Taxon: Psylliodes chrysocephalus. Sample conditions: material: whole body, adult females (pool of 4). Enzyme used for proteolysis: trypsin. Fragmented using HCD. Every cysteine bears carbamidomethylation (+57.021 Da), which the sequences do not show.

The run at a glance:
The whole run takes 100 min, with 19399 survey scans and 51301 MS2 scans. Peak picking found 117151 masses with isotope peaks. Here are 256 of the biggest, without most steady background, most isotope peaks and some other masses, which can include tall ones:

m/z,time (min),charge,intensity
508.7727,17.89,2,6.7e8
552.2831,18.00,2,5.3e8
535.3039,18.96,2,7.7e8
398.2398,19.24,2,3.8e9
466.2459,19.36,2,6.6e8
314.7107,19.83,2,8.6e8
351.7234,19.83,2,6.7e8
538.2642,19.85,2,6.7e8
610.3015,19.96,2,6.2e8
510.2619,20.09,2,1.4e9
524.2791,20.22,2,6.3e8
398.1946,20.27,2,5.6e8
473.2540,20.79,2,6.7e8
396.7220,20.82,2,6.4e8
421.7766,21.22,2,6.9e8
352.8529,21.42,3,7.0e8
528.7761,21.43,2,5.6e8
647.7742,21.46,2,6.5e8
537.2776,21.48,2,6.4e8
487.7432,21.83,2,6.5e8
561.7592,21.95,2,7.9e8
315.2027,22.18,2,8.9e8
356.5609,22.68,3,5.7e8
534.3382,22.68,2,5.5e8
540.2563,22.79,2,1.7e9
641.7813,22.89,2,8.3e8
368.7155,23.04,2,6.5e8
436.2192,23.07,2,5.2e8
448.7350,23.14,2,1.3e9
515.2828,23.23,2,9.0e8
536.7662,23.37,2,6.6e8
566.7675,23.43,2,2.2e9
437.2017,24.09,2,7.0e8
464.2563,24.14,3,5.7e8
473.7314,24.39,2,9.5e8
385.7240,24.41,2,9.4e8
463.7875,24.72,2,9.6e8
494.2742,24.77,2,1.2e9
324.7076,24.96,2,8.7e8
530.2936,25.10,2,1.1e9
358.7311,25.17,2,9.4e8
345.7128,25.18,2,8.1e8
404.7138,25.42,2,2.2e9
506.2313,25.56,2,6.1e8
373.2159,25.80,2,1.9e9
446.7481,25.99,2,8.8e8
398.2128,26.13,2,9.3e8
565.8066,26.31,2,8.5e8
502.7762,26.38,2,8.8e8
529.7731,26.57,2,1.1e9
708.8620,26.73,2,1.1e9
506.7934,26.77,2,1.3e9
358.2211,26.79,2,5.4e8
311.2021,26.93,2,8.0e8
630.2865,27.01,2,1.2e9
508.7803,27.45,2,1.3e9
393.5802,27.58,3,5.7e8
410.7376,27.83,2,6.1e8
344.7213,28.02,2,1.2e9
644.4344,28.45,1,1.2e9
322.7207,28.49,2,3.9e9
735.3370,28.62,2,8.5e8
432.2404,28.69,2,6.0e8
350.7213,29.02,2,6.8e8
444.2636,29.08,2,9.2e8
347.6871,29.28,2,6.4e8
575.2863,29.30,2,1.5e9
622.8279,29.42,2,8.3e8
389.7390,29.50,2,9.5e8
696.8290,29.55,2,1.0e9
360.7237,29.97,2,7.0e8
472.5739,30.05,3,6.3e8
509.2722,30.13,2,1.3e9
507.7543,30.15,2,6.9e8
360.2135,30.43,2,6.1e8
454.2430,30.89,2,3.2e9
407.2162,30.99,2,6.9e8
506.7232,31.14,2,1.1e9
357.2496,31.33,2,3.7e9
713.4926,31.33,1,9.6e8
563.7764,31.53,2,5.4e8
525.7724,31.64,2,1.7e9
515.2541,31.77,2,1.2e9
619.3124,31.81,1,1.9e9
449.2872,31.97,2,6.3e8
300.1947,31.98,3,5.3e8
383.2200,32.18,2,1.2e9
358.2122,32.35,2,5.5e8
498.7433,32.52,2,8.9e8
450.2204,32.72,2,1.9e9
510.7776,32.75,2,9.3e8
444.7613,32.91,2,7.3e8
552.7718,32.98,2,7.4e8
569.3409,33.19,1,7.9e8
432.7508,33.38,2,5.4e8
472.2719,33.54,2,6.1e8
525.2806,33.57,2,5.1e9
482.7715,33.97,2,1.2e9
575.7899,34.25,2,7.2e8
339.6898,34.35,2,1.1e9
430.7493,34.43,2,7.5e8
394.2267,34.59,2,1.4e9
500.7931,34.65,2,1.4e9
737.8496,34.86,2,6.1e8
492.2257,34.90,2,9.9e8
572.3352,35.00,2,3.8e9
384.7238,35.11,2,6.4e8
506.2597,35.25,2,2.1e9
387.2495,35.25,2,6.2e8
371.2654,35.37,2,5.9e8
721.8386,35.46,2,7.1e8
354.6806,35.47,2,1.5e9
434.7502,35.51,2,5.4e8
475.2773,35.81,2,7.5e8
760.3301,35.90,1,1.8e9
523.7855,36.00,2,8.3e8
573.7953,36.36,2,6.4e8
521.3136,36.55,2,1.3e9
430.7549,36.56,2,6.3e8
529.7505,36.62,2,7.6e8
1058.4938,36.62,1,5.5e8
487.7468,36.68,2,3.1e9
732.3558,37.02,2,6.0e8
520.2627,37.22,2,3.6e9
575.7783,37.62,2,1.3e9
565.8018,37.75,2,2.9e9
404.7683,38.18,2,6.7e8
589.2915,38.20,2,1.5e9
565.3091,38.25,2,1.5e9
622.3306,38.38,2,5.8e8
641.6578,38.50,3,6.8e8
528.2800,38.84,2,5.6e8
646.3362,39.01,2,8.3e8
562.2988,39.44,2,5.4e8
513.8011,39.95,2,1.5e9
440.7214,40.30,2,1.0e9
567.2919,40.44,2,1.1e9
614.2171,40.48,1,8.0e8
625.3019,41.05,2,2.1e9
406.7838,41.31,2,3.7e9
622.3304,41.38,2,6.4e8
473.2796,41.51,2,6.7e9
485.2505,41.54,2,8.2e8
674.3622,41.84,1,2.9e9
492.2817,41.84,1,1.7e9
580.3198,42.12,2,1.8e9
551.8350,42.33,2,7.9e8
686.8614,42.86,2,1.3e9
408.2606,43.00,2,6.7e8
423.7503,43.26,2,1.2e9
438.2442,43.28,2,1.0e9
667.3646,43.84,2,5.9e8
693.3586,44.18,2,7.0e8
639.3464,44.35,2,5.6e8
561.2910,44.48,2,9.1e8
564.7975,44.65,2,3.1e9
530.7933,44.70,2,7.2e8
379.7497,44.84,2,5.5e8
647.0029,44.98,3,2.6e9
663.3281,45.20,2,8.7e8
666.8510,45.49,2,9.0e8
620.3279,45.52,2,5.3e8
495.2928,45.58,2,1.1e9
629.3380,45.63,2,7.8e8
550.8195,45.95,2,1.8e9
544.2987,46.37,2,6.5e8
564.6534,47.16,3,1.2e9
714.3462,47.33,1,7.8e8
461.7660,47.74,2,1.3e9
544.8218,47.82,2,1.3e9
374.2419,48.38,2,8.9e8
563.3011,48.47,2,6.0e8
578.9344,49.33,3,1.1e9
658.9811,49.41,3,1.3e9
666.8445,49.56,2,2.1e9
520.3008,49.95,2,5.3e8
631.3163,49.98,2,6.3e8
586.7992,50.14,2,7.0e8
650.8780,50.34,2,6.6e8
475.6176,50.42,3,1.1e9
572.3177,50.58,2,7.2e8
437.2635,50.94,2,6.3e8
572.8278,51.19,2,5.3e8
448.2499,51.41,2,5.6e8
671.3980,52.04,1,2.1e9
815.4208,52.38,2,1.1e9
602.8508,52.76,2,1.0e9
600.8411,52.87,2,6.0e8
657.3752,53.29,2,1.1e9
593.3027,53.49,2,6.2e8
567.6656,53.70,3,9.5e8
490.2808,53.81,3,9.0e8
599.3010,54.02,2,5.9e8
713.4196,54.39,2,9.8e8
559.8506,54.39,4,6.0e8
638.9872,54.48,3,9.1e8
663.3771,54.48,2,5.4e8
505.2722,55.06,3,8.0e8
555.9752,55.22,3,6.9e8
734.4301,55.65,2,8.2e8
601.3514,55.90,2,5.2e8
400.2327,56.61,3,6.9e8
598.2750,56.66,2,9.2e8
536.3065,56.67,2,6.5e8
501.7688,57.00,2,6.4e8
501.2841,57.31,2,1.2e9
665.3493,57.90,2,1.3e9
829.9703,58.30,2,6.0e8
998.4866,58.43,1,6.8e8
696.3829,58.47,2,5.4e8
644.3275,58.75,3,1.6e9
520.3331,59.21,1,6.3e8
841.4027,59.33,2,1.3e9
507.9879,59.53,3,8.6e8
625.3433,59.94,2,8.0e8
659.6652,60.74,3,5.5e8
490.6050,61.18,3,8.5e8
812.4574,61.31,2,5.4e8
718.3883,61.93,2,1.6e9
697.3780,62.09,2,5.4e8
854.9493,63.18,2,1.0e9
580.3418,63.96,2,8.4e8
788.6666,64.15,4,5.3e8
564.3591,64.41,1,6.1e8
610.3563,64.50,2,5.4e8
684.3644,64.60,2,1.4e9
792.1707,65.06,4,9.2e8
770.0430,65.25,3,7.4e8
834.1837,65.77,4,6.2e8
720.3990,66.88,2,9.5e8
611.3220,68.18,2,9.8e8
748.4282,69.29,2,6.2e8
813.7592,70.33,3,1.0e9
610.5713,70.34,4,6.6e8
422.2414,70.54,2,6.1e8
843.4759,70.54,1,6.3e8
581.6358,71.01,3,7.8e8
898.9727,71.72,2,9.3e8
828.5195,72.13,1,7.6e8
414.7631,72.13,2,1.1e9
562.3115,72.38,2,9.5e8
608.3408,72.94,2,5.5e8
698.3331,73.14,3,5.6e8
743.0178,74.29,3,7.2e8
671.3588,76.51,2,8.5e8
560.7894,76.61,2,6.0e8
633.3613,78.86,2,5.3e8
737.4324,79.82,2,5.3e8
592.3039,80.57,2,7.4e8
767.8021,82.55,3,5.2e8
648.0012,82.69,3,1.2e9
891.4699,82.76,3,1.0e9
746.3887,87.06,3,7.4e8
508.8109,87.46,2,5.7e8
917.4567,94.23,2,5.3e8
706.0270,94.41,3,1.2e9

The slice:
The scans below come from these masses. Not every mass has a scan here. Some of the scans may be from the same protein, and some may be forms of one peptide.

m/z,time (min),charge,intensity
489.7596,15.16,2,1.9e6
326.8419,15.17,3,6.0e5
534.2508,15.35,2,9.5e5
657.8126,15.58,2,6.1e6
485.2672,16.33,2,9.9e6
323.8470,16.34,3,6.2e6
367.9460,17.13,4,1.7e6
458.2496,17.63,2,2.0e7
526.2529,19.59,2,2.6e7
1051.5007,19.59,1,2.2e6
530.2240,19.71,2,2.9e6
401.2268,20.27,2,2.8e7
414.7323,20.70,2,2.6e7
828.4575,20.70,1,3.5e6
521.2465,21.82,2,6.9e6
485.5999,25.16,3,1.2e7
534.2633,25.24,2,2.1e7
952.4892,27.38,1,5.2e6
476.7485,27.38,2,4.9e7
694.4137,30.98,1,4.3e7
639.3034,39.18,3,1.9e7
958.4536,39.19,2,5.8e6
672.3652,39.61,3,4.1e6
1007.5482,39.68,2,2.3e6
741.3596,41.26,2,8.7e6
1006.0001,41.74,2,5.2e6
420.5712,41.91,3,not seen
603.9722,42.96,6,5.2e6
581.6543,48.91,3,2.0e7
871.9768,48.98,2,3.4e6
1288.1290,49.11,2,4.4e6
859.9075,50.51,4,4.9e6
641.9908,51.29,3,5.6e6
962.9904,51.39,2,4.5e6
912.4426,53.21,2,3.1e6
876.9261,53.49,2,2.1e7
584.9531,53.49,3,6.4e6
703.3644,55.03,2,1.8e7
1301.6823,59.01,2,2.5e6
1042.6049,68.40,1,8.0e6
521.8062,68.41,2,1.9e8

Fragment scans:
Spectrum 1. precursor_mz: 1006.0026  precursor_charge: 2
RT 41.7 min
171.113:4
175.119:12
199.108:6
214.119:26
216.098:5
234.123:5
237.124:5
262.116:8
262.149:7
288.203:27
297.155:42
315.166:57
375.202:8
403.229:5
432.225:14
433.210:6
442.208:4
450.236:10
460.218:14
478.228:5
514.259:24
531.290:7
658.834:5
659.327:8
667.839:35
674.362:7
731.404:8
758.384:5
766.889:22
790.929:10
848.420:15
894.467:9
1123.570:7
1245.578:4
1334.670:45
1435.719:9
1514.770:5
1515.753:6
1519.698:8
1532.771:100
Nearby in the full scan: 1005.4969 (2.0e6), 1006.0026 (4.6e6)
Leading candidate: VNTYPTPNTQYTVQDLR via the M+1 peak (confident, 99%)
Protein: non-specific serine/threonine protein kinase (PSYICH_LOCUS4557, A0A9P0CR31)
What each peak is: 171.113 = int. PT-28, 175.119 = y1, 199.108 = int. PT, 214.119 = b2, 216.098 = int. NT, 288.203 = y2, 297.155 = b3-18, 315.166 = b3, 403.229 = y3, 450.236 = a4, 460.218 = b4-18, 478.228 = b4, 514.259 = y4-17, 531.290 = y4, 658.834 = y11-18^2, 659.327 = y11-17^2, 667.839 = y11^2, 731.404 = y6, 766.889 = y13^2, 848.420 = y14^2, 894.467 = y7, 1123.570 = y9, 1334.670 = y11, 1435.719 = y12, 1514.770 = y13-18, 1515.753 = y13-17, 1532.771 = y13

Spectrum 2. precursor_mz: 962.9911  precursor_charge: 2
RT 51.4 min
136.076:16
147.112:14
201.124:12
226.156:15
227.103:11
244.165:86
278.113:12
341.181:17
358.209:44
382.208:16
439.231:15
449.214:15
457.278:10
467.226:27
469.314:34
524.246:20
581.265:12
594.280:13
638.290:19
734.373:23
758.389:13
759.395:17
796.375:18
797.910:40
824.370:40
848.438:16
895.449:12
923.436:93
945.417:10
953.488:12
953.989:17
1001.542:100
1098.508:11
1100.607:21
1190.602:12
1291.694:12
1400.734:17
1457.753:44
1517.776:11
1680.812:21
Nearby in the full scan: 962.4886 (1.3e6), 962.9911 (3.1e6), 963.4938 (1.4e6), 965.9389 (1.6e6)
Leading candidate: DLTHGGGWVPAVNYVNPK via the M+1 peak (confident, 99%)
Protein: non-specific serine/threonine protein kinase (PSYICH_LOCUS4557, A0A9P0CR31)
What each peak is: 136.076 = immonium Y, 147.112 = y1, 201.124 = a2, 226.156 = y2-18, 244.165 = y2, 278.113 = int. NY, 341.181 = y3-17, 358.209 = y3, 382.208 = int. PAVN, 439.231 = a4, 449.214 = b4-18, 457.278 = y4, 467.226 = b4, 524.246 = b5, 581.265 = b6, 638.290 = b7, 796.375 = a8, 797.910 = y15^2, 824.370 = b8, 848.438 = y16^2, 923.436 = b9, 953.488 = parent-18^2, 953.989 = parent-18^2+i, 1001.542 = y9, 1100.607 = y10, 1190.602 = b12, 1400.734 = y13, 1457.753 = y14, 1680.812 = b16

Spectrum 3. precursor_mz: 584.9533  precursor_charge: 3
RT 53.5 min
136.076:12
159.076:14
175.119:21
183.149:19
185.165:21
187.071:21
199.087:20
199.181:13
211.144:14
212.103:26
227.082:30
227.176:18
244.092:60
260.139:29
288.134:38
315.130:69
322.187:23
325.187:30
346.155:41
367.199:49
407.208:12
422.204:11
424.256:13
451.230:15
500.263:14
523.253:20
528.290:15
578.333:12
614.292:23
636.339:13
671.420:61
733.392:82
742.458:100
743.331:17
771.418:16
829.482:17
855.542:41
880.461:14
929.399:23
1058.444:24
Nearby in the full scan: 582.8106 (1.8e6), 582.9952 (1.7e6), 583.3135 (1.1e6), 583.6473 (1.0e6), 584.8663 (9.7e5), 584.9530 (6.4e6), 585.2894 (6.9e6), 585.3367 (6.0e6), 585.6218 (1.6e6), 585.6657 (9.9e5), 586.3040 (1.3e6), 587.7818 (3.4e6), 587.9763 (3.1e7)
Leading candidate: ATVPNLVEGEEYEFR (confident, 99%)
Protein: non-specific serine/threonine protein kinase (PSYICH_LOCUS4557, A0A9P0CR31)
What each peak is: 136.076 = immonium Y, 175.119 = y1, 322.187 = y2, 451.230 = y3, 578.333 = b6-18, 614.292 = y4, 743.331 = y5, 929.399 = y7, 1058.444 = y8

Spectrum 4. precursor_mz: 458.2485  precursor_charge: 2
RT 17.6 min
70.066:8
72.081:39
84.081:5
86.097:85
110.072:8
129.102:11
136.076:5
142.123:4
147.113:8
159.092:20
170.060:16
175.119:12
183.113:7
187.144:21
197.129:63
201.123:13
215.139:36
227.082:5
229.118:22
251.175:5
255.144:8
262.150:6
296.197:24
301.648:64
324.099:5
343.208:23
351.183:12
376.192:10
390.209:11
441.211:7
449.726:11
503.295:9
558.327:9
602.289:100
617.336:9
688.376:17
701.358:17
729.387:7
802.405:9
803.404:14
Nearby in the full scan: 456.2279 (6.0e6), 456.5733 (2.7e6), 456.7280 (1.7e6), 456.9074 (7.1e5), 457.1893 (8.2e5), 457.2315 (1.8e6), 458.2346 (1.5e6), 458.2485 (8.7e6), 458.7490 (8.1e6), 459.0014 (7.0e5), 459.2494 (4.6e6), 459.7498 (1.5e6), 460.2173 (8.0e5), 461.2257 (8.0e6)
Leading candidate: ITVPESNR (confident, 99%)
Protein: non-specific serine/threonine protein kinase (PSYICH_LOCUS4557, A0A9P0CR31)
What each peak is: 70.066 = immonium P, 72.081 = immonium V, 86.097 = immonium L/I, 175.119 = y1, 183.113 = int. TV-18, 187.144 = a2, 197.129 = b2-18, 201.123 = int. TV, 215.139 = b2, 296.197 = b3-18, 301.648 = y5^2, 351.183 = y6^2, 376.192 = y3, 602.289 = y5, 701.358 = y6, 802.405 = y7
Apparently also in the isolation window: LDANLQSR, charge 2, m/z 458.75; its peaks: 229.118 = b2, 262.150 = y2, 390.209 = y3, 503.295 = y4, 617.336 = y5, 688.376 = y6, 803.404 = y7

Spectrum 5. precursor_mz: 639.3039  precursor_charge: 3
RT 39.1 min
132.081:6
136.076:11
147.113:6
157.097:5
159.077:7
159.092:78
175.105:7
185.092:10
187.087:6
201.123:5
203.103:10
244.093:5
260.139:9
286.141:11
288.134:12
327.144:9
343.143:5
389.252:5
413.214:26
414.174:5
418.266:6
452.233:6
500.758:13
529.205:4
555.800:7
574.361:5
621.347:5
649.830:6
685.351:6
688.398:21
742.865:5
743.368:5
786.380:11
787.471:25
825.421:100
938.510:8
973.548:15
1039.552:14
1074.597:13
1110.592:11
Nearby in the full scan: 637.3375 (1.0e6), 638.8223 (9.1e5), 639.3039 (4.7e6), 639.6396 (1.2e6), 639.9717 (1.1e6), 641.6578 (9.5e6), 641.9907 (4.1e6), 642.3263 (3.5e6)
Leading candidate: GTWSDAGMATIPSHDITR (confident, 99%)
Protein: non-specific serine/threonine protein kinase (PSYICH_LOCUS4557, A0A9P0CR31)
What each peak is: 157.097 = int. PS-28, 159.077 = b2, 159.092 = immonium W, 185.092 = int. PS, 244.093 = int. DAG, 260.139 = int. TW-28, 288.134 = int. TW, 327.144 = b3-18, 389.252 = y3, 413.214 = y7^2, 414.174 = b4-18, 529.205 = b5-18, 555.800 = y10^2, 649.830 = y12^2, 685.351 = y13^2, 742.865 = y14^2, 743.368 = y14^2+i, 786.380 = y15^2, 825.421 = y7, 938.510 = y8, 1039.552 = y9, 1110.592 = y10
Apparently also in the isolation window: TTTWVNGVSALK, charge 2, m/z 638.85; its peaks: 147.113 = y1, 203.103 = b2, 418.266 = y4, 574.361 = y6, 688.398 = y7, 787.471 = y8, 973.548 = y9, 1074.597 = y10

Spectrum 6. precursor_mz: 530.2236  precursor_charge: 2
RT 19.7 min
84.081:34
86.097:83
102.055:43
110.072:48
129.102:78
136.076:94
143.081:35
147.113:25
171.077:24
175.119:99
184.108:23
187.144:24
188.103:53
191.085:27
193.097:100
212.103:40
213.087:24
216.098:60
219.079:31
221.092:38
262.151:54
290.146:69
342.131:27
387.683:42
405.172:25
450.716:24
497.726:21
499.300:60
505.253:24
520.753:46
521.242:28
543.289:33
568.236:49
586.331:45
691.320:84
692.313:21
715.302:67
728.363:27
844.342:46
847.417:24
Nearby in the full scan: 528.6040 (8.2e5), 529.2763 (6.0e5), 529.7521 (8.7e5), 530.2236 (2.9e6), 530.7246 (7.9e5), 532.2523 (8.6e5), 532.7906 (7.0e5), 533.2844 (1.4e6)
Leading candidate: NTEFYDDR (confident, 99%)
Protein: non-specific serine/threonine protein kinase (PSYICH_LOCUS4557, A0A9P0CR31)
What each peak is: 102.055 = immonium E, 136.076 = immonium Y, 175.119 = y1, 188.103 = a2, 216.098 = b2, 290.146 = y2, 405.172 = y3, 568.236 = y4, 715.302 = y5, 844.342 = y6

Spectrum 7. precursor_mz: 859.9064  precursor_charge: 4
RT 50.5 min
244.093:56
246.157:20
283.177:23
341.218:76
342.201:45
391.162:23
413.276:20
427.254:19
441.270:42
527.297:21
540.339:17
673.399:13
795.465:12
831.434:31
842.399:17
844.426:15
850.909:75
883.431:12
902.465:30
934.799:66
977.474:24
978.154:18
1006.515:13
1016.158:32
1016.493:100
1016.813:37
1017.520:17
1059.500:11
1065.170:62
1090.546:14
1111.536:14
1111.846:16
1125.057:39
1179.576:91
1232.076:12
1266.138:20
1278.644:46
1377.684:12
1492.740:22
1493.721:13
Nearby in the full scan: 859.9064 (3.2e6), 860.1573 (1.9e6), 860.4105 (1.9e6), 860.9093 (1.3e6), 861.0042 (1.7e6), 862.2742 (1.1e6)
Leading candidate: NEFDEPSSPGKPAVTDWDKDHVDLEWTPPK (probable, 90%)
Protein: non-specific serine/threonine protein kinase (PSYICH_LOCUS4557, A0A9P0CR31)
What each peak is: 244.093 = b2, 283.177 = int. PGK, 341.218 = y3, 391.162 = b3, 844.426 = y22^3, 883.431 = y14^2, 934.799 = y25^3, 1016.158 = y27^3, 1016.493 = y27^3+i, 1125.057 = y19^2, 1266.138 = y22^2

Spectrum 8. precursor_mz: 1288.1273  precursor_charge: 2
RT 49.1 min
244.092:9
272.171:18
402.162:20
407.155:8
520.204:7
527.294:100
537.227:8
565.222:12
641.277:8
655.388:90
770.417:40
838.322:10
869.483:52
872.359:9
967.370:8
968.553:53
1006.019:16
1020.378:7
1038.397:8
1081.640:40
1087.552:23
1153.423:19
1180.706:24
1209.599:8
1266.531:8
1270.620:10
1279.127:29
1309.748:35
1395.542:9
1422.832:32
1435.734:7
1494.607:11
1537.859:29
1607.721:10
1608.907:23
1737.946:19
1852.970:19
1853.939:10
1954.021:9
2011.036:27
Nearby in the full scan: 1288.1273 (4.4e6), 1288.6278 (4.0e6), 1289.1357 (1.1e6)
Leading candidate: ASNEYGTDEADIEVIVVDKPGTPR (confident, 99%)
Protein: non-specific serine/threonine protein kinase (PSYICH_LOCUS4557, A0A9P0CR31)
What each peak is: 244.092 = int. NE, 272.171 = y2, 402.162 = b4, 407.155 = int. NEY, 527.294 = y5, 537.227 = a5, 565.222 = b5, 655.388 = y6, 770.417 = y7, 838.322 = b8, 869.483 = y8, 967.370 = b9, 968.553 = y9, 1006.019 = y19^2, 1020.378 = b10-18, 1038.397 = b10, 1081.640 = y10, 1087.552 = y20^2, 1153.423 = b11, 1180.706 = y11, 1266.531 = b12, 1279.127 = parent-18^2, 1309.748 = y12, 1395.542 = b13, 1422.832 = y13, 1494.607 = b14, 1537.859 = y14, 1607.721 = b15, 1608.907 = y15, 1737.946 = y16, 1852.970 = y17, 1954.021 = y18, 2011.036 = y19

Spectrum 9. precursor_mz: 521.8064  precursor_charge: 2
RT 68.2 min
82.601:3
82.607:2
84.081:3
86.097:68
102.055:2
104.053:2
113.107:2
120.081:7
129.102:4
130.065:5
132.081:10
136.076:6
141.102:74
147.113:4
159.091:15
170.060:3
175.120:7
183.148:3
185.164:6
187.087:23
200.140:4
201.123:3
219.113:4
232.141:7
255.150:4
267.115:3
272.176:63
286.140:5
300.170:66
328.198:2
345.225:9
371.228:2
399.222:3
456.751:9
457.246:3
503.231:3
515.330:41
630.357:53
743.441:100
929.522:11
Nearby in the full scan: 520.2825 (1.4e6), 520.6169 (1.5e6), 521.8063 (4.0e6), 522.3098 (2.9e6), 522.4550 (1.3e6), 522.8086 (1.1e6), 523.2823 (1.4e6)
Leading candidate: LWLDGIIGR (confident, 99%)
Protein: non-specific serine/threonine protein kinase (PSYICH_LOCUS4557, A0A9P0CR31)
What each peak is: 86.097 = immonium L/I, 159.091 = immonium W, 175.120 = y1, 232.141 = y2, 272.176 = a2, 286.140 = int. LDG, 300.170 = b2, 328.198 = y3-17, 345.225 = y3, 399.222 = int. LDGI, 456.751 = y8-17^2, 515.330 = y5, 630.357 = y6, 743.441 = y7, 929.522 = y8

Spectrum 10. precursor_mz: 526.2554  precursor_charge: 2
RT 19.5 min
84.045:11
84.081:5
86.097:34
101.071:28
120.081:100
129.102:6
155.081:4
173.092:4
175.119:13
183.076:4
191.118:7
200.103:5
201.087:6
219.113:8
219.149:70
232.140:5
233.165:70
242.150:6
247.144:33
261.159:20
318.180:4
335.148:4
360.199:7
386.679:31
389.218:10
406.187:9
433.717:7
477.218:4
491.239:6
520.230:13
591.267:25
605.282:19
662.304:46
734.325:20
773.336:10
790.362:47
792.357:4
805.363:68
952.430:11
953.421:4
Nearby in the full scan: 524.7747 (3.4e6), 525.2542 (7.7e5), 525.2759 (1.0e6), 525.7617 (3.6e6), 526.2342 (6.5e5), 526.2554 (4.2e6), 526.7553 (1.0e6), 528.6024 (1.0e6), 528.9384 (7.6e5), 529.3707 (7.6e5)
Leading candidate: VFAENMQGR (confident, 99%)
Protein: non-specific serine/threonine protein kinase (PSYICH_LOCUS4557, A0A9P0CR31)
What each peak is: 84.045 = immonium E-18, 101.071 = immonium Q, 120.081 = immonium F, 173.092 = int. AE-28, 175.119 = y1, 183.076 = int. AE-18, 191.118 = int. FA-28, 201.087 = int. AE, 219.113 = int. FA, 219.149 = a2, 232.140 = y2, 247.144 = b2, 318.180 = b3, 360.199 = y3, 491.239 = y4, 605.282 = y5, 734.325 = y6, 805.363 = y7, 952.430 = y8
Apparently also in the isolation window: FLQAANACR, charge 2, m/z 525.76; its peaks: 261.159 = b2, 335.148 = y2, 389.218 = b3, 406.187 = y3, 520.230 = y4, 591.267 = y5, 662.304 = y6, 790.362 = y7

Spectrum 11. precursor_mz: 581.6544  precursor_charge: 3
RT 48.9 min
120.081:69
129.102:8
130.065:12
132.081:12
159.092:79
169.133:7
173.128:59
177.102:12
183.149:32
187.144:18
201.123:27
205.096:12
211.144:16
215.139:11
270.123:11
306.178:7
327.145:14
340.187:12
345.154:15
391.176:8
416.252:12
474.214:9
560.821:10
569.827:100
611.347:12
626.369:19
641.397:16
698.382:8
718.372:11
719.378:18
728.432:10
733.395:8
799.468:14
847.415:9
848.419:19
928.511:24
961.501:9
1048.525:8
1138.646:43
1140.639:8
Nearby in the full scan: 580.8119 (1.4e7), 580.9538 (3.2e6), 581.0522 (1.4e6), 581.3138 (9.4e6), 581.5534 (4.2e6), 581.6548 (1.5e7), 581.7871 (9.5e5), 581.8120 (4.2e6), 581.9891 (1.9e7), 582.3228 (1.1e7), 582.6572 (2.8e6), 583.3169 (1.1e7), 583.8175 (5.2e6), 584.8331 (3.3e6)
Leading candidate: FGWTIPIEASPKPTAK (confident, 99%)
Protein: non-specific serine/threonine protein kinase (PSYICH_LOCUS4557, A0A9P0CR31)
What each peak is: 120.081 = immonium F, 129.102 = y1-18, 159.092 = immonium W, 177.102 = a2, 183.149 = int. IP-28, 187.144 = int. TI-28, 201.123 = y2-17, 205.096 = b2, 211.144 = int. IP, 215.139 = int. TI, 327.145 = int. GWT-18, 340.187 = int. PIE, 345.154 = int. GWT, 391.176 = b3, 416.252 = y4, 474.214 = b4-18, 560.821 = y11-18^2, 569.827 = y11^2, 626.369 = y12^2, 641.397 = y6, 728.432 = y7, 799.468 = y8, 928.511 = y9, 1138.646 = y11

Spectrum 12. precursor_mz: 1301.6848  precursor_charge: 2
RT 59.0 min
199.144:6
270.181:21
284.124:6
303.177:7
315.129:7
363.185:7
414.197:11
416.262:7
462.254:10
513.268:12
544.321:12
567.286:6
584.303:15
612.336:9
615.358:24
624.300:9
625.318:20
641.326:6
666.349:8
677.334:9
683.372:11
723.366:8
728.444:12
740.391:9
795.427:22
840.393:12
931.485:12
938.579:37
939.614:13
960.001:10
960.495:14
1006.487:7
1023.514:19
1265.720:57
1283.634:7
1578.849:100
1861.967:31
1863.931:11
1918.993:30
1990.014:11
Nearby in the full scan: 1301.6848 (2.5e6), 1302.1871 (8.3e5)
Leading candidate: VVAVNEAGPGEPSEPTEPIIAQLQR via the M+1 peak (confident, 99%)
Protein: non-specific serine/threonine protein kinase (PSYICH_LOCUS4557, A0A9P0CR31)
What each peak is: 199.144 = b2, 270.181 = b3, 284.124 = int. PGE, 303.177 = y2, 315.129 = int. NEA, 414.197 = int. AVNE, 416.262 = y3, 544.321 = y4, 612.336 = b6, 615.358 = y5, 666.349 = b7-17, 683.372 = b7, 723.366 = b8-17, 728.444 = y6, 740.391 = b8, 931.485 = y17^2, 938.579 = y8, 960.001 = y18^2, 960.495 = y18^2+i, 1006.487 = b11-17, 1023.514 = b11, 1265.720 = y11, 1578.849 = y14, 1861.967 = y17, 1918.993 = y18, 1990.014 = y19

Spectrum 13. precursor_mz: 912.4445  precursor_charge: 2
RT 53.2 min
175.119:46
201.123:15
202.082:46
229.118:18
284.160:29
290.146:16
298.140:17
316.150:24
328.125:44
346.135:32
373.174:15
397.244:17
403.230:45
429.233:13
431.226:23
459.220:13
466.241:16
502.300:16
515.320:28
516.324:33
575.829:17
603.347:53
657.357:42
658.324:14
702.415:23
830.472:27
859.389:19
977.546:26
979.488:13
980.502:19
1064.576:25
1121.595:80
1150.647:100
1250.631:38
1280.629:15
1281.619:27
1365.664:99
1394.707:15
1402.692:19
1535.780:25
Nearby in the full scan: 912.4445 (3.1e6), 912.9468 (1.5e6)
Leading candidate: NSSGIDEGSFQVTVLDR (confident, 99%)
Protein: non-specific serine/threonine protein kinase (PSYICH_LOCUS4557, A0A9P0CR31)
What each peak is: 175.119 = y1, 201.123 = int. VT, 202.082 = b2, 229.118 = int. ID, 290.146 = y2, 328.125 = b4-18, 346.135 = b4, 373.174 = int. SGID, 403.230 = y3, 429.233 = int. TVLD, 431.226 = a5, 459.220 = b5, 502.300 = y4, 603.347 = y5, 702.415 = y6, 830.472 = y7, 977.546 = y8, 1064.576 = y9, 1121.595 = y10, 1250.631 = y11, 1365.664 = y12, 1535.780 = y14

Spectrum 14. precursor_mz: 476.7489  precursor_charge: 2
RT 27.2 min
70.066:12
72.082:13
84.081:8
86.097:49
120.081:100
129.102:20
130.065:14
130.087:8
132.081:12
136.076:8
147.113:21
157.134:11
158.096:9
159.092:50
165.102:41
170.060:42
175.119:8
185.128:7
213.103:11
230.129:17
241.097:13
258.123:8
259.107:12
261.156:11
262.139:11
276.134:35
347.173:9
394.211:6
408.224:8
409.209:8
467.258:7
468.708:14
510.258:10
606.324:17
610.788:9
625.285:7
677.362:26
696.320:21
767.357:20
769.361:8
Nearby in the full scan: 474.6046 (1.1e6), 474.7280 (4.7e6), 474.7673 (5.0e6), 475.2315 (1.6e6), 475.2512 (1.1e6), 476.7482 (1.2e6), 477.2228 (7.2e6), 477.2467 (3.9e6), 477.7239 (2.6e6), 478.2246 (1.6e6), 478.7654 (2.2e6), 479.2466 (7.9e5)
Leading candidate: FQAPTFNK (confident, 99%)
Protein: non-specific serine/threonine protein kinase (PSYICH_LOCUS4557, A0A9P0CR31)
What each peak is: 70.066 = immonium P, 84.081 = immonium K-17, 120.081 = immonium F, 129.102 = y1-18, 130.087 = y1-17, 147.113 = y1, 258.123 = b2-18, 259.107 = b2-17, 261.156 = y2, 276.134 = b2, 347.173 = b3, 394.211 = y7-18^2, 408.224 = y3, 606.324 = y5, 677.362 = y6
Apparently also in the isolation window: WAADTFDK, charge 2, m/z 477.22; its peaks: 262.139 = y2, 409.209 = y3, 510.258 = y4, 625.285 = y5, 696.320 = y6, 767.357 = y7

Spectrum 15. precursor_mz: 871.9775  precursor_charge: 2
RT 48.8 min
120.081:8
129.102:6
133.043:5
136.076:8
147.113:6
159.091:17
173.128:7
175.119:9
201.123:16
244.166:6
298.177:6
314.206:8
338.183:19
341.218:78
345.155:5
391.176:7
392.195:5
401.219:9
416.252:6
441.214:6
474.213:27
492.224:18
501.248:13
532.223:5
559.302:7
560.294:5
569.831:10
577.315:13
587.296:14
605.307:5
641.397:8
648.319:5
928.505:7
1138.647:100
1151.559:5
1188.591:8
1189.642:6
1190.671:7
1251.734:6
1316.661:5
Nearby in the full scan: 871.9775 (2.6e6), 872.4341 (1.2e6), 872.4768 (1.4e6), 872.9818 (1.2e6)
The same neutral mass as scan 11, in a different charge state and at about the same time. Recurring here: scan 11's b3, y4, y6, y9, y11 and y11^2.
Leading candidate: FGWTIPIEASPKPTAK (probable, 90%)
Protein: non-specific serine/threonine protein kinase (PSYICH_LOCUS4557, A0A9P0CR31)
What each peak is: 120.081 = immonium F, 129.102 = y1-18, 147.113 = y1, 159.091 = immonium W, 201.123 = y2-17, 345.155 = int. GWT, 391.176 = b3, 401.219 = int. WTI, 416.252 = y4, 474.213 = b4-18, 492.224 = b4, 569.831 = y11^2, 577.315 = a5, 587.296 = b5-18, 605.307 = b5, 641.397 = y6, 928.505 = y9, 1138.647 = y11, 1251.734 = y12

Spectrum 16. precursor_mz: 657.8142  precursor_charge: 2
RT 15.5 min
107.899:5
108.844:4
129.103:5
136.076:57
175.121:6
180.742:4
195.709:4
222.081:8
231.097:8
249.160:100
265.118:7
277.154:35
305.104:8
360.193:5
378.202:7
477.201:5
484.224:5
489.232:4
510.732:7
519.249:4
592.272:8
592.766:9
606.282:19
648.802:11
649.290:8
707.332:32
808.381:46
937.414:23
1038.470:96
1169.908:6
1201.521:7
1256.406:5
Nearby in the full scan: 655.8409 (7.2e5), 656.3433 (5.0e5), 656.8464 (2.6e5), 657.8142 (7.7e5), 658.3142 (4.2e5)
Leading candidate: IYTETTSENTR (confident, 99%)
Protein: non-specific serine/threonine protein kinase (PSYICH_LOCUS4557, A0A9P0CR31)
What each peak is: 136.076 = immonium Y, 175.121 = y1, 231.097 = int. TE, 249.160 = a2, 265.118 = int. YT, 277.154 = b2, 360.193 = b3-18, 378.202 = b3, 489.232 = b4-18, 510.732 = y9-18^2, 519.249 = y4, 592.272 = y10-18^2, 592.766 = y10-17^2, 606.282 = y5, 648.802 = parent-18^2, 649.290 = parent-17^2, 707.332 = y6, 808.381 = y7, 937.414 = y8, 1038.470 = y9, 1201.521 = y10

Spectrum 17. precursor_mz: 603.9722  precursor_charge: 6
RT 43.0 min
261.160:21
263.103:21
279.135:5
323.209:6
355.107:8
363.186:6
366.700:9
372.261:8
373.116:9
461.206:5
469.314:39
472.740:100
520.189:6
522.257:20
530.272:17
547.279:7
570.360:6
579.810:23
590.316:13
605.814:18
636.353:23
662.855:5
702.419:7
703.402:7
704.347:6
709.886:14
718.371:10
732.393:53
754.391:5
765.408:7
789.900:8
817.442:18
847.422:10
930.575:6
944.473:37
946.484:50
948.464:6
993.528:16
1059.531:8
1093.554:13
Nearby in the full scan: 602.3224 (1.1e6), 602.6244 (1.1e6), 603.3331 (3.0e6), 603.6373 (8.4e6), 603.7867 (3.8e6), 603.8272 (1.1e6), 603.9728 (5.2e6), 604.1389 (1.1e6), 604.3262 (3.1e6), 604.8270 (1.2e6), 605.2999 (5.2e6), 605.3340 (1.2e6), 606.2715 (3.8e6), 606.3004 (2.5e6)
Leading candidate: DPFTKPDRPGVPQATDWDKDHVDLEWTPPKK via the M+3 peak (possible, 60%)
Protein: non-specific serine/threonine protein kinase (PSYICH_LOCUS4557, A0A9P0CR31), if the peptide is right
What each peak is: 372.261 = y3, 461.206 = b4, 469.314 = y4, 547.279 = b10-18^2, 570.360 = y5, 605.814 = b11^2, 718.371 = b13^2, 1093.554 = b10-18

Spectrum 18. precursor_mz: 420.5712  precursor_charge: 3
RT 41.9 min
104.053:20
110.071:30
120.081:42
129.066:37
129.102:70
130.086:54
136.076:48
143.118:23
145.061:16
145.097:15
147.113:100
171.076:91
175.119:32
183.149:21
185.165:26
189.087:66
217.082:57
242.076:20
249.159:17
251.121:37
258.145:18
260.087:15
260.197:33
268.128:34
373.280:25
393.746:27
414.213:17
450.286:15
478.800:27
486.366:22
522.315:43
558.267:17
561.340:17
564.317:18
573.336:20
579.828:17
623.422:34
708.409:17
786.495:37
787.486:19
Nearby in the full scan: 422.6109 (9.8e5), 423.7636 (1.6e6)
Leading candidate: TDSGLYHILLK (confident, 99%)
Protein: non-specific serine/threonine protein kinase (PSYICH_LOCUS4557, A0A9P0CR31)
What each peak is: 110.071 = immonium H, 129.102 = y1-18, 130.086 = y1-17, 136.076 = immonium Y, 145.061 = int. SG, 147.113 = y1, 189.087 = a2, 217.082 = b2, 242.076 = int. DSG-18, 258.145 = int. SGL, 260.087 = int. DSG, 260.197 = y2, 373.280 = y3, 393.746 = y6^2, 414.213 = int. LYH, 450.286 = y7^2, 478.800 = y8^2, 486.366 = y4, 522.315 = y9^2, 579.828 = y10^2, 623.422 = y5

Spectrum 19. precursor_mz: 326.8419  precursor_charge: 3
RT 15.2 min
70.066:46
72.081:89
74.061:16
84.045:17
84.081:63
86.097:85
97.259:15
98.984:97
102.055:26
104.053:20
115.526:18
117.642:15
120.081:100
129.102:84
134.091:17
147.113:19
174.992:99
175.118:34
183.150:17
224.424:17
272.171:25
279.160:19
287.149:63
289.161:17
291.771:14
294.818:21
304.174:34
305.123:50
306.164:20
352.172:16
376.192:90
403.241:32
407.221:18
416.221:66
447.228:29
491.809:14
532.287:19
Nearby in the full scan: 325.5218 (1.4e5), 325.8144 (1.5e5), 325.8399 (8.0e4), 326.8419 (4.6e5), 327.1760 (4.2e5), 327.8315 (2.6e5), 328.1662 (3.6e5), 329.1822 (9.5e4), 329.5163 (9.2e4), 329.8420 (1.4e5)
Leading candidate: FRVEASNR (confident, 99%)
Protein: non-specific serine/threonine protein kinase (PSYICH_LOCUS4557, A0A9P0CR31)
What each peak is: 72.081 = immonium V, 84.045 = immonium E-18, 102.055 = immonium E, 120.081 = immonium F, 175.118 = y1, 287.149 = b2-17, 289.161 = y2, 304.174 = b2, 376.192 = y3, 403.241 = b3, 407.221 = y7-18^2, 416.221 = y7^2, 447.228 = y4, 532.287 = b4

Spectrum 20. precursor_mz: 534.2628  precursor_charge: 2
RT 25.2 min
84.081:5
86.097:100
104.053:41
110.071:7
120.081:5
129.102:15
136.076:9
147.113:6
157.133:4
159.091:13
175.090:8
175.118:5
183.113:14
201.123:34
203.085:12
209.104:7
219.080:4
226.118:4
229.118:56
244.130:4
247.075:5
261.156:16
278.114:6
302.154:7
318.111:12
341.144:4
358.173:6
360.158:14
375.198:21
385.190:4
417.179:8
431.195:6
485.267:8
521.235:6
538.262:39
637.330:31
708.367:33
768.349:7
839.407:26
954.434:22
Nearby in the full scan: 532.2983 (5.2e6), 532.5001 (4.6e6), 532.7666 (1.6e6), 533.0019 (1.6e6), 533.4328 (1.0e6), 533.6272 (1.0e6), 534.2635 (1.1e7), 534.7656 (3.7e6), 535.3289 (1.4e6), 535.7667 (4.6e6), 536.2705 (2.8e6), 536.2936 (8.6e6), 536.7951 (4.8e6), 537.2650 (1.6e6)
Leading candidate: IDMAVYNNK (confident, 99%)
Protein: non-specific serine/threonine protein kinase (PSYICH_LOCUS4557, A0A9P0CR31)
What each peak is: 84.081 = immonium K-17, 86.097 = immonium L/I, 104.053 = immonium M, 129.102 = y1-18, 136.076 = immonium Y, 147.113 = y1, 175.090 = int. MA-28, 201.123 = a2, 203.085 = int. MA, 219.080 = int. DM-28, 229.118 = b2, 244.130 = y2-17, 247.075 = int. DM, 261.156 = y2, 278.114 = int. YN, 302.154 = int. MAV, 318.111 = int. DMA, 358.173 = y3-17, 360.158 = b3, 375.198 = y3, 417.179 = int. DMAV, 431.195 = b4, 521.235 = y4-17, 538.262 = y4, 637.330 = y5, 708.367 = y6, 839.407 = y7, 954.434 = y8

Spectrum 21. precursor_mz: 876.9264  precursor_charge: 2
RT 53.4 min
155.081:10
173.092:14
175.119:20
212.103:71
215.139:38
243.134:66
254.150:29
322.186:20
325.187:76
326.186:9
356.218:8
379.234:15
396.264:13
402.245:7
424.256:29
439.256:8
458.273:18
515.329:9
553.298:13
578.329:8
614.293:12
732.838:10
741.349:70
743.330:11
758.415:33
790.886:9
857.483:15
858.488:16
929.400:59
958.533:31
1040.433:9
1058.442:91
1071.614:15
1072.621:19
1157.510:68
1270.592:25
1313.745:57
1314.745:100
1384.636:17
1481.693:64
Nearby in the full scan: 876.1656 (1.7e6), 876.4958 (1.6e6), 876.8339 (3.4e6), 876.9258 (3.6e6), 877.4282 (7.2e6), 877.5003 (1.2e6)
The same neutral mass as scan 3, at another charge and at about the same time. Shared peaks include that scan's y1, y2, y4, y5, y7 and y8.
Leading candidate: ATVPNLVEGEEYEFR (confident, 99%)
Protein: non-specific serine/threonine protein kinase (PSYICH_LOCUS4557, A0A9P0CR31)
What each peak is: 155.081 = b2-18, 173.092 = b2, 175.119 = y1, 212.103 = int. PN, 254.150 = b3-18, 322.186 = y2, 325.187 = int. PNL, 424.256 = int. VPNL, 553.298 = int. PNLVE, 578.329 = b6-18, 614.293 = y4, 732.838 = y12-17^2, 741.349 = y12^2, 743.330 = y5, 790.886 = y13^2, 929.400 = y7, 1040.433 = y8-18, 1058.442 = y8, 1157.510 = y9, 1270.592 = y10, 1384.636 = y11, 1481.693 = y12

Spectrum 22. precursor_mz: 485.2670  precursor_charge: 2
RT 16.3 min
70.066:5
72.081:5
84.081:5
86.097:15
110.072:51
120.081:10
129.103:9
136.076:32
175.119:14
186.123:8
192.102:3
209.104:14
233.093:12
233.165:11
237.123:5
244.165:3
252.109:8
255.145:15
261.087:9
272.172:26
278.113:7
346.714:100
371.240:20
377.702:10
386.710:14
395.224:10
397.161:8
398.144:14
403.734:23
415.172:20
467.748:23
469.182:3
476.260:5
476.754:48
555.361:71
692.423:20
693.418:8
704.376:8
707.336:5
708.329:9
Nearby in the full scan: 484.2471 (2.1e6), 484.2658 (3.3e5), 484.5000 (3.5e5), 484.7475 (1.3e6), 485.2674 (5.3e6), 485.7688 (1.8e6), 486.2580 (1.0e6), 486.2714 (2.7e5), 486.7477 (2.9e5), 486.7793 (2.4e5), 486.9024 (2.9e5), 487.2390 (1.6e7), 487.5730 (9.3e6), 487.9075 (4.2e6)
Leading candidate: YNHAIVPR (confident, 99%)
Protein: non-specific serine/threonine protein kinase (PSYICH_LOCUS4557, A0A9P0CR31)
What each peak is: 70.066 = immonium P, 72.081 = immonium V, 86.097 = immonium L/I, 110.072 = immonium H, 136.076 = immonium Y, 175.119 = y1, 209.104 = int. HA, 252.109 = int. NH, 255.145 = y2-17, 261.087 = b2-17, 272.172 = y2, 278.113 = b2, 346.714 = y6^2, 371.240 = y3, 395.224 = y7-17^2, 397.161 = b3-18, 398.144 = b3-17, 403.734 = y7^2, 415.172 = b3, 469.182 = b4-17, 476.260 = parent-18^2, 476.754 = parent-17^2, 555.361 = y5, 692.423 = y6

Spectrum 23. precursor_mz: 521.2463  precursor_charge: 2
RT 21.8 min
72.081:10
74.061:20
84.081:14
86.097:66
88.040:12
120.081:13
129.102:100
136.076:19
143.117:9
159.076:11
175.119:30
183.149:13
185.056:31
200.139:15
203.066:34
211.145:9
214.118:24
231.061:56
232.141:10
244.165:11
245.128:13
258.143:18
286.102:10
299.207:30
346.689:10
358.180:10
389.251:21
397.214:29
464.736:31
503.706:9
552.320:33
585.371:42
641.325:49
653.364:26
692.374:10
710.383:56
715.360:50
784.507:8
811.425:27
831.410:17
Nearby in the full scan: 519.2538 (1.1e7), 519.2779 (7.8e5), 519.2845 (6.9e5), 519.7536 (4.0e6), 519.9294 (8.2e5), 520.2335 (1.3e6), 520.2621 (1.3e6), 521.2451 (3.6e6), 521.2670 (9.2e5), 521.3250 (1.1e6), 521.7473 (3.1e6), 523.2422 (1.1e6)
Leading candidate: DDTGTYTIR (confident, 99%)
Protein: non-specific serine/threonine protein kinase (PSYICH_LOCUS4557, A0A9P0CR31)
What each peak is: 74.061 = immonium T, 86.097 = immonium L/I, 88.040 = a1, 136.076 = immonium Y, 159.076 = int. TG, 175.119 = y1, 203.066 = a2, 231.061 = b2, 346.689 = y6-18^2, 389.251 = y3, 397.214 = y7-18^2, 552.320 = y4, 653.364 = y5, 692.374 = y6-18, 710.383 = y6, 811.425 = y7

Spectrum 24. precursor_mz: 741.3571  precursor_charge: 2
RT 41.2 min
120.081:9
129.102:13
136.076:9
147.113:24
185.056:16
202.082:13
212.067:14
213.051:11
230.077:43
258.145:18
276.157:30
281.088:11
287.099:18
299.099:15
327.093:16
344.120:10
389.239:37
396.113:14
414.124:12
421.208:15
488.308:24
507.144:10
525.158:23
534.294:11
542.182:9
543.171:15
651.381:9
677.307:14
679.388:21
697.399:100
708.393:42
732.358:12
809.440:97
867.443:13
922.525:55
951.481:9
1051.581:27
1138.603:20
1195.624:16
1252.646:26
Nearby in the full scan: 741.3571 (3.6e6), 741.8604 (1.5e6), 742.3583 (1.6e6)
Leading candidate: DNGGSEITGYVIEK (confident, 99%)
Protein: non-specific serine/threonine protein kinase (PSYICH_LOCUS4557, A0A9P0CR31)
What each peak is: 129.102 = y1-18, 136.076 = immonium Y, 147.113 = y1, 202.082 = a2, 212.067 = b2-18, 213.051 = b2-17, 230.077 = b2, 258.145 = y2-18, 276.157 = y2, 287.099 = b3, 327.093 = b4-17, 344.120 = b4, 389.239 = y3, 414.124 = b5-17, 421.208 = int. TGYV, 488.308 = y4, 542.182 = b6-18, 543.171 = b6-17, 708.393 = y6, 732.358 = parent-18^2, 809.440 = y7, 922.525 = y8, 1138.603 = y10, 1195.624 = y11, 1252.646 = y12

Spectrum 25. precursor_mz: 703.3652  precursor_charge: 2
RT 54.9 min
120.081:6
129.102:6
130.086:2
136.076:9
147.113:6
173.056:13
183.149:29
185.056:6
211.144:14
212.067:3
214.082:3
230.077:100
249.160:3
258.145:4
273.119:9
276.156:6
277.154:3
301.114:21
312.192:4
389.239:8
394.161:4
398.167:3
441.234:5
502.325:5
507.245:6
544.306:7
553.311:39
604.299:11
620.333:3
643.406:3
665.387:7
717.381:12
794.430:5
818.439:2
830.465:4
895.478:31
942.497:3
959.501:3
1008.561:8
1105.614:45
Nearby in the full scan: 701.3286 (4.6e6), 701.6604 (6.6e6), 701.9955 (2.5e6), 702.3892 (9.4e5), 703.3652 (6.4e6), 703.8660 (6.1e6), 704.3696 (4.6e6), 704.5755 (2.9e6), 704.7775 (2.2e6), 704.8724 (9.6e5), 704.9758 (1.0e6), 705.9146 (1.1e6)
Leading candidate: DGGAPITEYIIEK (confident, 99%)
Protein: non-specific serine/threonine protein kinase (PSYICH_LOCUS4557, A0A9P0CR31)
What each peak is: 129.102 = y1-18, 130.086 = y1-17, 136.076 = immonium Y, 147.113 = y1, 173.056 = b2, 183.149 = int. PI-28, 211.144 = int. PI, 212.067 = b3-18, 230.077 = b3, 249.160 = int. YI-28, 258.145 = y2-18, 273.119 = a4, 276.156 = y2, 277.154 = int. YI, 301.114 = b4, 312.192 = int. PIT, 389.239 = y3, 394.161 = int. TEY, 398.167 = b5, 441.234 = int. PITE, 502.325 = y4, 507.245 = int. ITEY, 544.306 = y9-18^2, 553.311 = y9^2, 604.299 = int. PITEY, 665.387 = y5, 717.381 = int. PITEYI, 794.430 = y6, 895.478 = y7, 1008.561 = y8, 1105.614 = y9

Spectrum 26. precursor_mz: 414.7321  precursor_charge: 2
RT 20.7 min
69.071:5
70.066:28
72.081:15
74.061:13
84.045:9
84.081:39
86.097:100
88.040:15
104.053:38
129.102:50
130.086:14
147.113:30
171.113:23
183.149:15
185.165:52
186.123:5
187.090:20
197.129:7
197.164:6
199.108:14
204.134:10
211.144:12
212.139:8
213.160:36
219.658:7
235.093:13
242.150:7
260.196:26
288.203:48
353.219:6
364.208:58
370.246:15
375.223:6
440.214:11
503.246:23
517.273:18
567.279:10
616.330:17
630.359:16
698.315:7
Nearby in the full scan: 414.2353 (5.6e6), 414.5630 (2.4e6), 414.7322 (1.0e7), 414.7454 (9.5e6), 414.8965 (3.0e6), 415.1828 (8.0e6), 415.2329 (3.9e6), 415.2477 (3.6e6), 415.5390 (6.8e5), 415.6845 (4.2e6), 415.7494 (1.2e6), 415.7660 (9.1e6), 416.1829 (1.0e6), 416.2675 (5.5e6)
Leading candidate: TPLNDIR (probable, 95%)
Protein: non-specific serine/threonine protein kinase (PSYICH_LOCUS4557, A0A9P0CR31)
What each peak is: 70.066 = immonium P, 74.061 = a1, 86.097 = immonium L/I, 88.040 = immonium D, 171.113 = a2, 199.108 = b2, 288.203 = y2, 364.208 = y6^2, 440.214 = int. PLND, 517.273 = y4, 630.359 = y5

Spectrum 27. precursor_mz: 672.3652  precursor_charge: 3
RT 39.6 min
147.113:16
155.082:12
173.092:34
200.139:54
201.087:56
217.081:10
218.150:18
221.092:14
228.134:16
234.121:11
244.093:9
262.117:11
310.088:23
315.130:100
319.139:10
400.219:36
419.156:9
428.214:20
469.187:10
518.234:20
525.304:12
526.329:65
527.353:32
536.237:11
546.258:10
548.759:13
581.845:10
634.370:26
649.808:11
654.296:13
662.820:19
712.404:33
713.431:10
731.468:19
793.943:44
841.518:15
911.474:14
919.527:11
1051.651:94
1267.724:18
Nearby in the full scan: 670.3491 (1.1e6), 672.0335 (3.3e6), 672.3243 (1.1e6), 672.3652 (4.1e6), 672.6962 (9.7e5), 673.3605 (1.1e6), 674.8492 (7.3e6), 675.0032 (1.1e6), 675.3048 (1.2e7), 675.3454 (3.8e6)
Leading candidate: AENIYGVSEPLEGKPVIAK via the M+1 peak (confident, 99%)
Protein: non-specific serine/threonine protein kinase (PSYICH_LOCUS4557, A0A9P0CR31)
What each peak is: 147.113 = y1, 173.092 = a2, 200.139 = y2-18, 201.087 = b2, 217.081 = int. SE, 218.150 = y2, 221.092 = int. YG, 228.134 = int. NI, 244.093 = int. EN, 315.130 = b3, 400.219 = a4, 428.214 = b4, 525.304 = int. PLEGK, 526.329 = y10^2, 527.353 = y5, 581.845 = y11-18^2, 634.370 = y12^2, 712.404 = y14^2, 793.943 = y15^2, 841.518 = y8, 1051.651 = y10, 1267.724 = y12

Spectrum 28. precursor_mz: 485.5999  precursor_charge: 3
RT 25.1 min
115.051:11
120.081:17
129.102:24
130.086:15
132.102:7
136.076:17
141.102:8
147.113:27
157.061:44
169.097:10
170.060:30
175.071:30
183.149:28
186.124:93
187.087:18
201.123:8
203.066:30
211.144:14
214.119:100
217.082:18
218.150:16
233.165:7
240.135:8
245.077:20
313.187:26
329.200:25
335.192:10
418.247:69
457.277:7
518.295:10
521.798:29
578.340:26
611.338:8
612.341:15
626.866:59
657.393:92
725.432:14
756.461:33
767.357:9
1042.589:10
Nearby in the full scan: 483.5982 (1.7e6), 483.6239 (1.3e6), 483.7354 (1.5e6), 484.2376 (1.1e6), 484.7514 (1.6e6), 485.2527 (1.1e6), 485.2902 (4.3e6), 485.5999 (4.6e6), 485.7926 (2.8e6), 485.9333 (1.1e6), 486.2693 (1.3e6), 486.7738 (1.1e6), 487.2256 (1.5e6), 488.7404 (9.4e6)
Leading candidate: SDPLETERPIVAK (confident, 99%)
Protein: non-specific serine/threonine protein kinase (PSYICH_LOCUS4557, A0A9P0CR31)
What each peak is: 129.102 = y1-18, 130.086 = y1-17, 147.113 = y1, 175.071 = a2, 201.123 = y2-17, 203.066 = b2, 218.150 = y2, 418.247 = y11^3, 457.277 = y8^2, 521.798 = y9^2, 578.340 = y10^2, 626.866 = y11^2, 1042.589 = y9

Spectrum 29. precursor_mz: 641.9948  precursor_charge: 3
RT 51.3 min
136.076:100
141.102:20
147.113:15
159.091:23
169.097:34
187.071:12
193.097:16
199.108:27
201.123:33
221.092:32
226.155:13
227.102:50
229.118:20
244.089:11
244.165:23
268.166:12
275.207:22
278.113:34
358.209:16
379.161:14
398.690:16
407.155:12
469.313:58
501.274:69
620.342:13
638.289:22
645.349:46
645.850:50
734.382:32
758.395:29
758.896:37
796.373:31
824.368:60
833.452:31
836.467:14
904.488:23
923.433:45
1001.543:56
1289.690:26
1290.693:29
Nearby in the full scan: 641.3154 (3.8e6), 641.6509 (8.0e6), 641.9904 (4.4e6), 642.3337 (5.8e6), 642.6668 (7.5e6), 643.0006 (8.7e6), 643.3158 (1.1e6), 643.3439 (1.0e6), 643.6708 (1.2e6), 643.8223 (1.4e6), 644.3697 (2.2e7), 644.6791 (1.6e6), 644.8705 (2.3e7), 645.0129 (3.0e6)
Leading candidate: DLTHGGGWVPAVNYVNPK (confident, 99%)
Protein: non-specific serine/threonine protein kinase (PSYICH_LOCUS4557, A0A9P0CR31)
What each peak is: 136.076 = immonium Y, 141.102 = int. PA-28, 147.113 = y1, 159.091 = immonium W, 169.097 = int. PA, 201.123 = a2, 226.155 = y2-18, 229.118 = b2, 244.165 = y2, 268.166 = int. VPA, 278.113 = int. NY, 358.209 = y3, 501.274 = y9^2, 620.342 = y5, 638.289 = b7, 734.382 = y6, 796.373 = a8, 824.368 = b8, 833.452 = y7, 904.488 = y8, 923.433 = b9, 1001.543 = y9

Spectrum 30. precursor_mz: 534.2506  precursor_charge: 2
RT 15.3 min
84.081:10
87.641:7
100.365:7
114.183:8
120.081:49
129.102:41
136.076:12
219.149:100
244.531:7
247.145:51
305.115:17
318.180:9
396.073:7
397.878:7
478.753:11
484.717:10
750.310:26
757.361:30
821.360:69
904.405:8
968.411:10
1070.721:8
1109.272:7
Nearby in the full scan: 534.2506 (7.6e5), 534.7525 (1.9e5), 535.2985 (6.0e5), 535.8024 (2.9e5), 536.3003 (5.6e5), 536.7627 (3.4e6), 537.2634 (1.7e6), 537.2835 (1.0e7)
Against scan 10, the neutral mass is about 15.99 Da heavier. Recurring here: that scan's b2 and b3. Moved by the same mass: that scan's y6 to 750.310, y7 to 821.360, y8 to 968.411.
Leading candidate: VFAENM[Oxidation]QGR (probable, 90%)
Protein: non-specific serine/threonine protein kinase (PSYICH_LOCUS4557, A0A9P0CR31)
What each peak is: 120.081 = immonium F, 219.149 = a2, 247.145 = b2, 318.180 = b3, 484.717 = y8^2, 750.310 = y6, 757.361 = y7-64, 821.360 = y7, 968.411 = y8

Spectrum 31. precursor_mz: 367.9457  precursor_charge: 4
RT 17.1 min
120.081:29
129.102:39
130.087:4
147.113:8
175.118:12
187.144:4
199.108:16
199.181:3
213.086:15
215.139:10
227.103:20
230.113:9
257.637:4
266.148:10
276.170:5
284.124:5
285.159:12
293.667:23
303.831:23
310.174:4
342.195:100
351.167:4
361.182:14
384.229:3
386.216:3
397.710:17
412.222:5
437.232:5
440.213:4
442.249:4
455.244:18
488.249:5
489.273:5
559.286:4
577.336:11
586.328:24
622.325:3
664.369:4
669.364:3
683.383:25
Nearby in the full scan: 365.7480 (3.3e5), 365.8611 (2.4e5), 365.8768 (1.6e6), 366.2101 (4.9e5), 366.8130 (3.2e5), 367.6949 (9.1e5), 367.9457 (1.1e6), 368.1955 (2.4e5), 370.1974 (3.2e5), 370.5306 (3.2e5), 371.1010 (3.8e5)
Leading candidate: FKPDAPEPPKADR via the M+1 peak (confident, 99%)
Protein: non-specific serine/threonine protein kinase (PSYICH_LOCUS4557, A0A9P0CR31)
What each peak is: 120.081 = immonium F, 175.118 = y1, 199.108 = int. PE-28, 213.086 = int. PD, 227.103 = int. PE, 276.170 = b2, 284.124 = int. PDA, 285.159 = y5-17^2, 293.667 = y5^2, 303.831 = y8^3, 342.195 = y6^2, 361.182 = y3, 397.710 = y7-18^2, 455.244 = y8^2, 488.249 = b4, 489.273 = y4, 559.286 = b5, 586.328 = y5, 683.383 = y6

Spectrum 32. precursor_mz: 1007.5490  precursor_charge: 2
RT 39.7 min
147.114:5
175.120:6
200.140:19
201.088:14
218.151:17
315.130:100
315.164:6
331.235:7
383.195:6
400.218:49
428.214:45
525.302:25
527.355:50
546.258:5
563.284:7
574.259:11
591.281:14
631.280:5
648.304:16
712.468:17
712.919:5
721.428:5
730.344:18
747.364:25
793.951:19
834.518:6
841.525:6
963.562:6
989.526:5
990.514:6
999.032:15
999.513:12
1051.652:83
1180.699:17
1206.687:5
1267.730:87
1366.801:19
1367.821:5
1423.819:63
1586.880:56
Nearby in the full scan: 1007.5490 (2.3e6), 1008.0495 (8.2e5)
Leading candidate: AENIYGVSEPLEGKPVIAK (confident, 99%)
Protein: non-specific serine/threonine protein kinase (PSYICH_LOCUS4557, A0A9P0CR31)
What each peak is: 147.114 = y1, 200.140 = y2-18, 201.088 = b2, 218.151 = y2, 315.130 = b3, 331.235 = y3, 400.218 = a4, 428.214 = b4, 525.302 = int. PLEGK, 527.355 = y5, 563.284 = a5, 574.259 = b5-17, 591.281 = b5, 631.280 = b6-17, 648.304 = b6, 712.468 = y7, 730.344 = b7-17, 747.364 = b7, 793.951 = y15^2, 841.525 = y8, 999.032 = parent-17^2, 1051.652 = y10, 1180.699 = y11, 1267.730 = y12, 1366.801 = y13, 1423.819 = y14, 1586.880 = y15

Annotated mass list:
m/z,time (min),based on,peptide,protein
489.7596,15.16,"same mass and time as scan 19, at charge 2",FRVEASNR,non-specific serine/threonine protein kinase (A0A9P0CR31)
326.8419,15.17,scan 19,FRVEASNR,non-specific serine/threonine protein kinase (A0A9P0CR31)
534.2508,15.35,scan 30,VFAENM[Oxidation]QGR,non-specific serine/threonine protein kinase (A0A9P0CR31)
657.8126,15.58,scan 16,IYTETTSENTR,non-specific serine/threonine protein kinase (A0A9P0CR31)
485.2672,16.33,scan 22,YNHAIVPR,non-specific serine/threonine protein kinase (A0A9P0CR31)
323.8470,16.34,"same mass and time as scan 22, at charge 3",YNHAIVPR,non-specific serine/threonine protein kinase (A0A9P0CR31)
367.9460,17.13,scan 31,FKPDAPEPPKADR via the M+1 peak,non-specific serine/threonine protein kinase (A0A9P0CR31)
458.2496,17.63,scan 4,ITVPESNR,non-specific serine/threonine protein kinase (A0A9P0CR31)
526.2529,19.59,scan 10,VFAENMQGR,non-specific serine/threonine protein kinase (A0A9P0CR31)
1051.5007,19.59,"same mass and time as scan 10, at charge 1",VFAENMQGR,non-specific serine/threonine protein kinase (A0A9P0CR31)
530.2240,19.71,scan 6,NTEFYDDR,non-specific serine/threonine protein kinase (A0A9P0CR31)
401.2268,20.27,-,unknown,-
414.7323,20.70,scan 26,TPLNDIR,non-specific serine/threonine protein kinase (A0A9P0CR31)
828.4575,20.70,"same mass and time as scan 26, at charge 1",TPLNDIR,non-specific serine/threonine protein kinase (A0A9P0CR31)
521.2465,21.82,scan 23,DDTGTYTIR,non-specific serine/threonine protein kinase (A0A9P0CR31)
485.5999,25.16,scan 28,SDPLETERPIVAK,non-specific serine/threonine protein kinase (A0A9P0CR31)
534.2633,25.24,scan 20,IDMAVYNNK,non-specific serine/threonine protein kinase (A0A9P0CR31)
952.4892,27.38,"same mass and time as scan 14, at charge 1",FQAPTFNK,non-specific serine/threonine protein kinase (A0A9P0CR31)
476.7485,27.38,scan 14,FQAPTFNK,non-specific serine/threonine protein kinase (A0A9P0CR31)
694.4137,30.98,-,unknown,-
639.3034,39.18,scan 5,GTWSDAGMATIPSHDITR,non-specific serine/threonine protein kinase (A0A9P0CR31)
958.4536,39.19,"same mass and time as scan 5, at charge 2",GTWSDAGMATIPSHDITR,non-specific serine/threonine protein kinase (A0A9P0CR31)
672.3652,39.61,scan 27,AENIYGVSEPLEGKPVIAK via the M+1 peak,non-specific serine/threonine protein kinase (A0A9P0CR31)
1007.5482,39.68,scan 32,AENIYGVSEPLEGKPVIAK,non-specific serine/threonine protein kinase (A0A9P0CR31)
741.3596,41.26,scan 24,DNGGSEITGYVIEK,non-specific serine/threonine protein kinase (A0A9P0CR31)
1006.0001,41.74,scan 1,VNTYPTPNTQYTVQDLR via the M+1 peak,non-specific serine/threonine protein kinase (A0A9P0CR31)
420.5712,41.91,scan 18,TDSGLYHILLK,non-specific serine/threonine protein kinase (A0A9P0CR31)
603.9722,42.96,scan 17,DPFTKPDRPGVPQATDWDKDHVDLEWTPPKK via the M+3 peak (uncertain),"non-specific serine/threonine protein kinase (A0A9P0CR31), if the peptide is right"
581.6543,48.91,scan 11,FGWTIPIEASPKPTAK,non-specific serine/threonine protein kinase (A0A9P0CR31)
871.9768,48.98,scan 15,FGWTIPIEASPKPTAK,non-specific serine/threonine protein kinase (A0A9P0CR31)
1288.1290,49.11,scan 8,ASNEYGTDEADIEVIVVDKPGTPR,non-specific serine/threonine protein kinase (A0A9P0CR31)
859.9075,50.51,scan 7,NEFDEPSSPGKPAVTDWDKDHVDLEWTPPK,non-specific serine/threonine protein kinase (A0A9P0CR31)
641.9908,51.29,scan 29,DLTHGGGWVPAVNYVNPK,non-specific serine/threonine protein kinase (A0A9P0CR31)
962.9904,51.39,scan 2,DLTHGGGWVPAVNYVNPK via the M+1 peak,non-specific serine/threonine protein kinase (A0A9P0CR31)
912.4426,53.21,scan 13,NSSGIDEGSFQVTVLDR,non-specific serine/threonine protein kinase (A0A9P0CR31)
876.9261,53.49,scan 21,ATVPNLVEGEEYEFR,non-specific serine/threonine protein kinase (A0A9P0CR31)
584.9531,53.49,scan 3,ATVPNLVEGEEYEFR,non-specific serine/threonine protein kinase (A0A9P0CR31)
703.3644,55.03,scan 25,DGGAPITEYIIEK,non-specific serine/threonine protein kinase (A0A9P0CR31)
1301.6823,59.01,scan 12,VVAVNEAGPGEPSEPTEPIIAQLQR via the M+1 peak,non-specific serine/threonine protein kinase (A0A9P0CR31)
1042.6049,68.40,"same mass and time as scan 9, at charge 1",LWLDGIIGR,non-specific serine/threonine protein kinase (A0A9P0CR31)
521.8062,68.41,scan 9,LWLDGIIGR,non-specific serine/threonine protein kinase (A0A9P0CR31)

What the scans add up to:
- Scans 1, 2, 3, 4, 5, 6, 7, 8, 9, 10, 11, 12, 13, 14, 15, 16, 18, 19, 20, 21, 22, 23, 24, 25, 26, 27, 28, 29, 30, 31 and 32: 26 peptides of non-specific serine/threonine protein kinase (PSYICH_LOCUS4557, A0A9P0CR31). These scans cover residues 5453-5465, 5485-5499, 5524-5531, 5545-5560, 5574-5582, 5666-5683, 5716-5745, 5826-5832, 5887-5914, 5941-5954, 5956-5981, 5992-6013, 6075-6082, 6122-6130, 6161-6220, 6292-6310, 6364-6380 and 6389-6426 of its 8904 residues. Scan 17 may belong here too.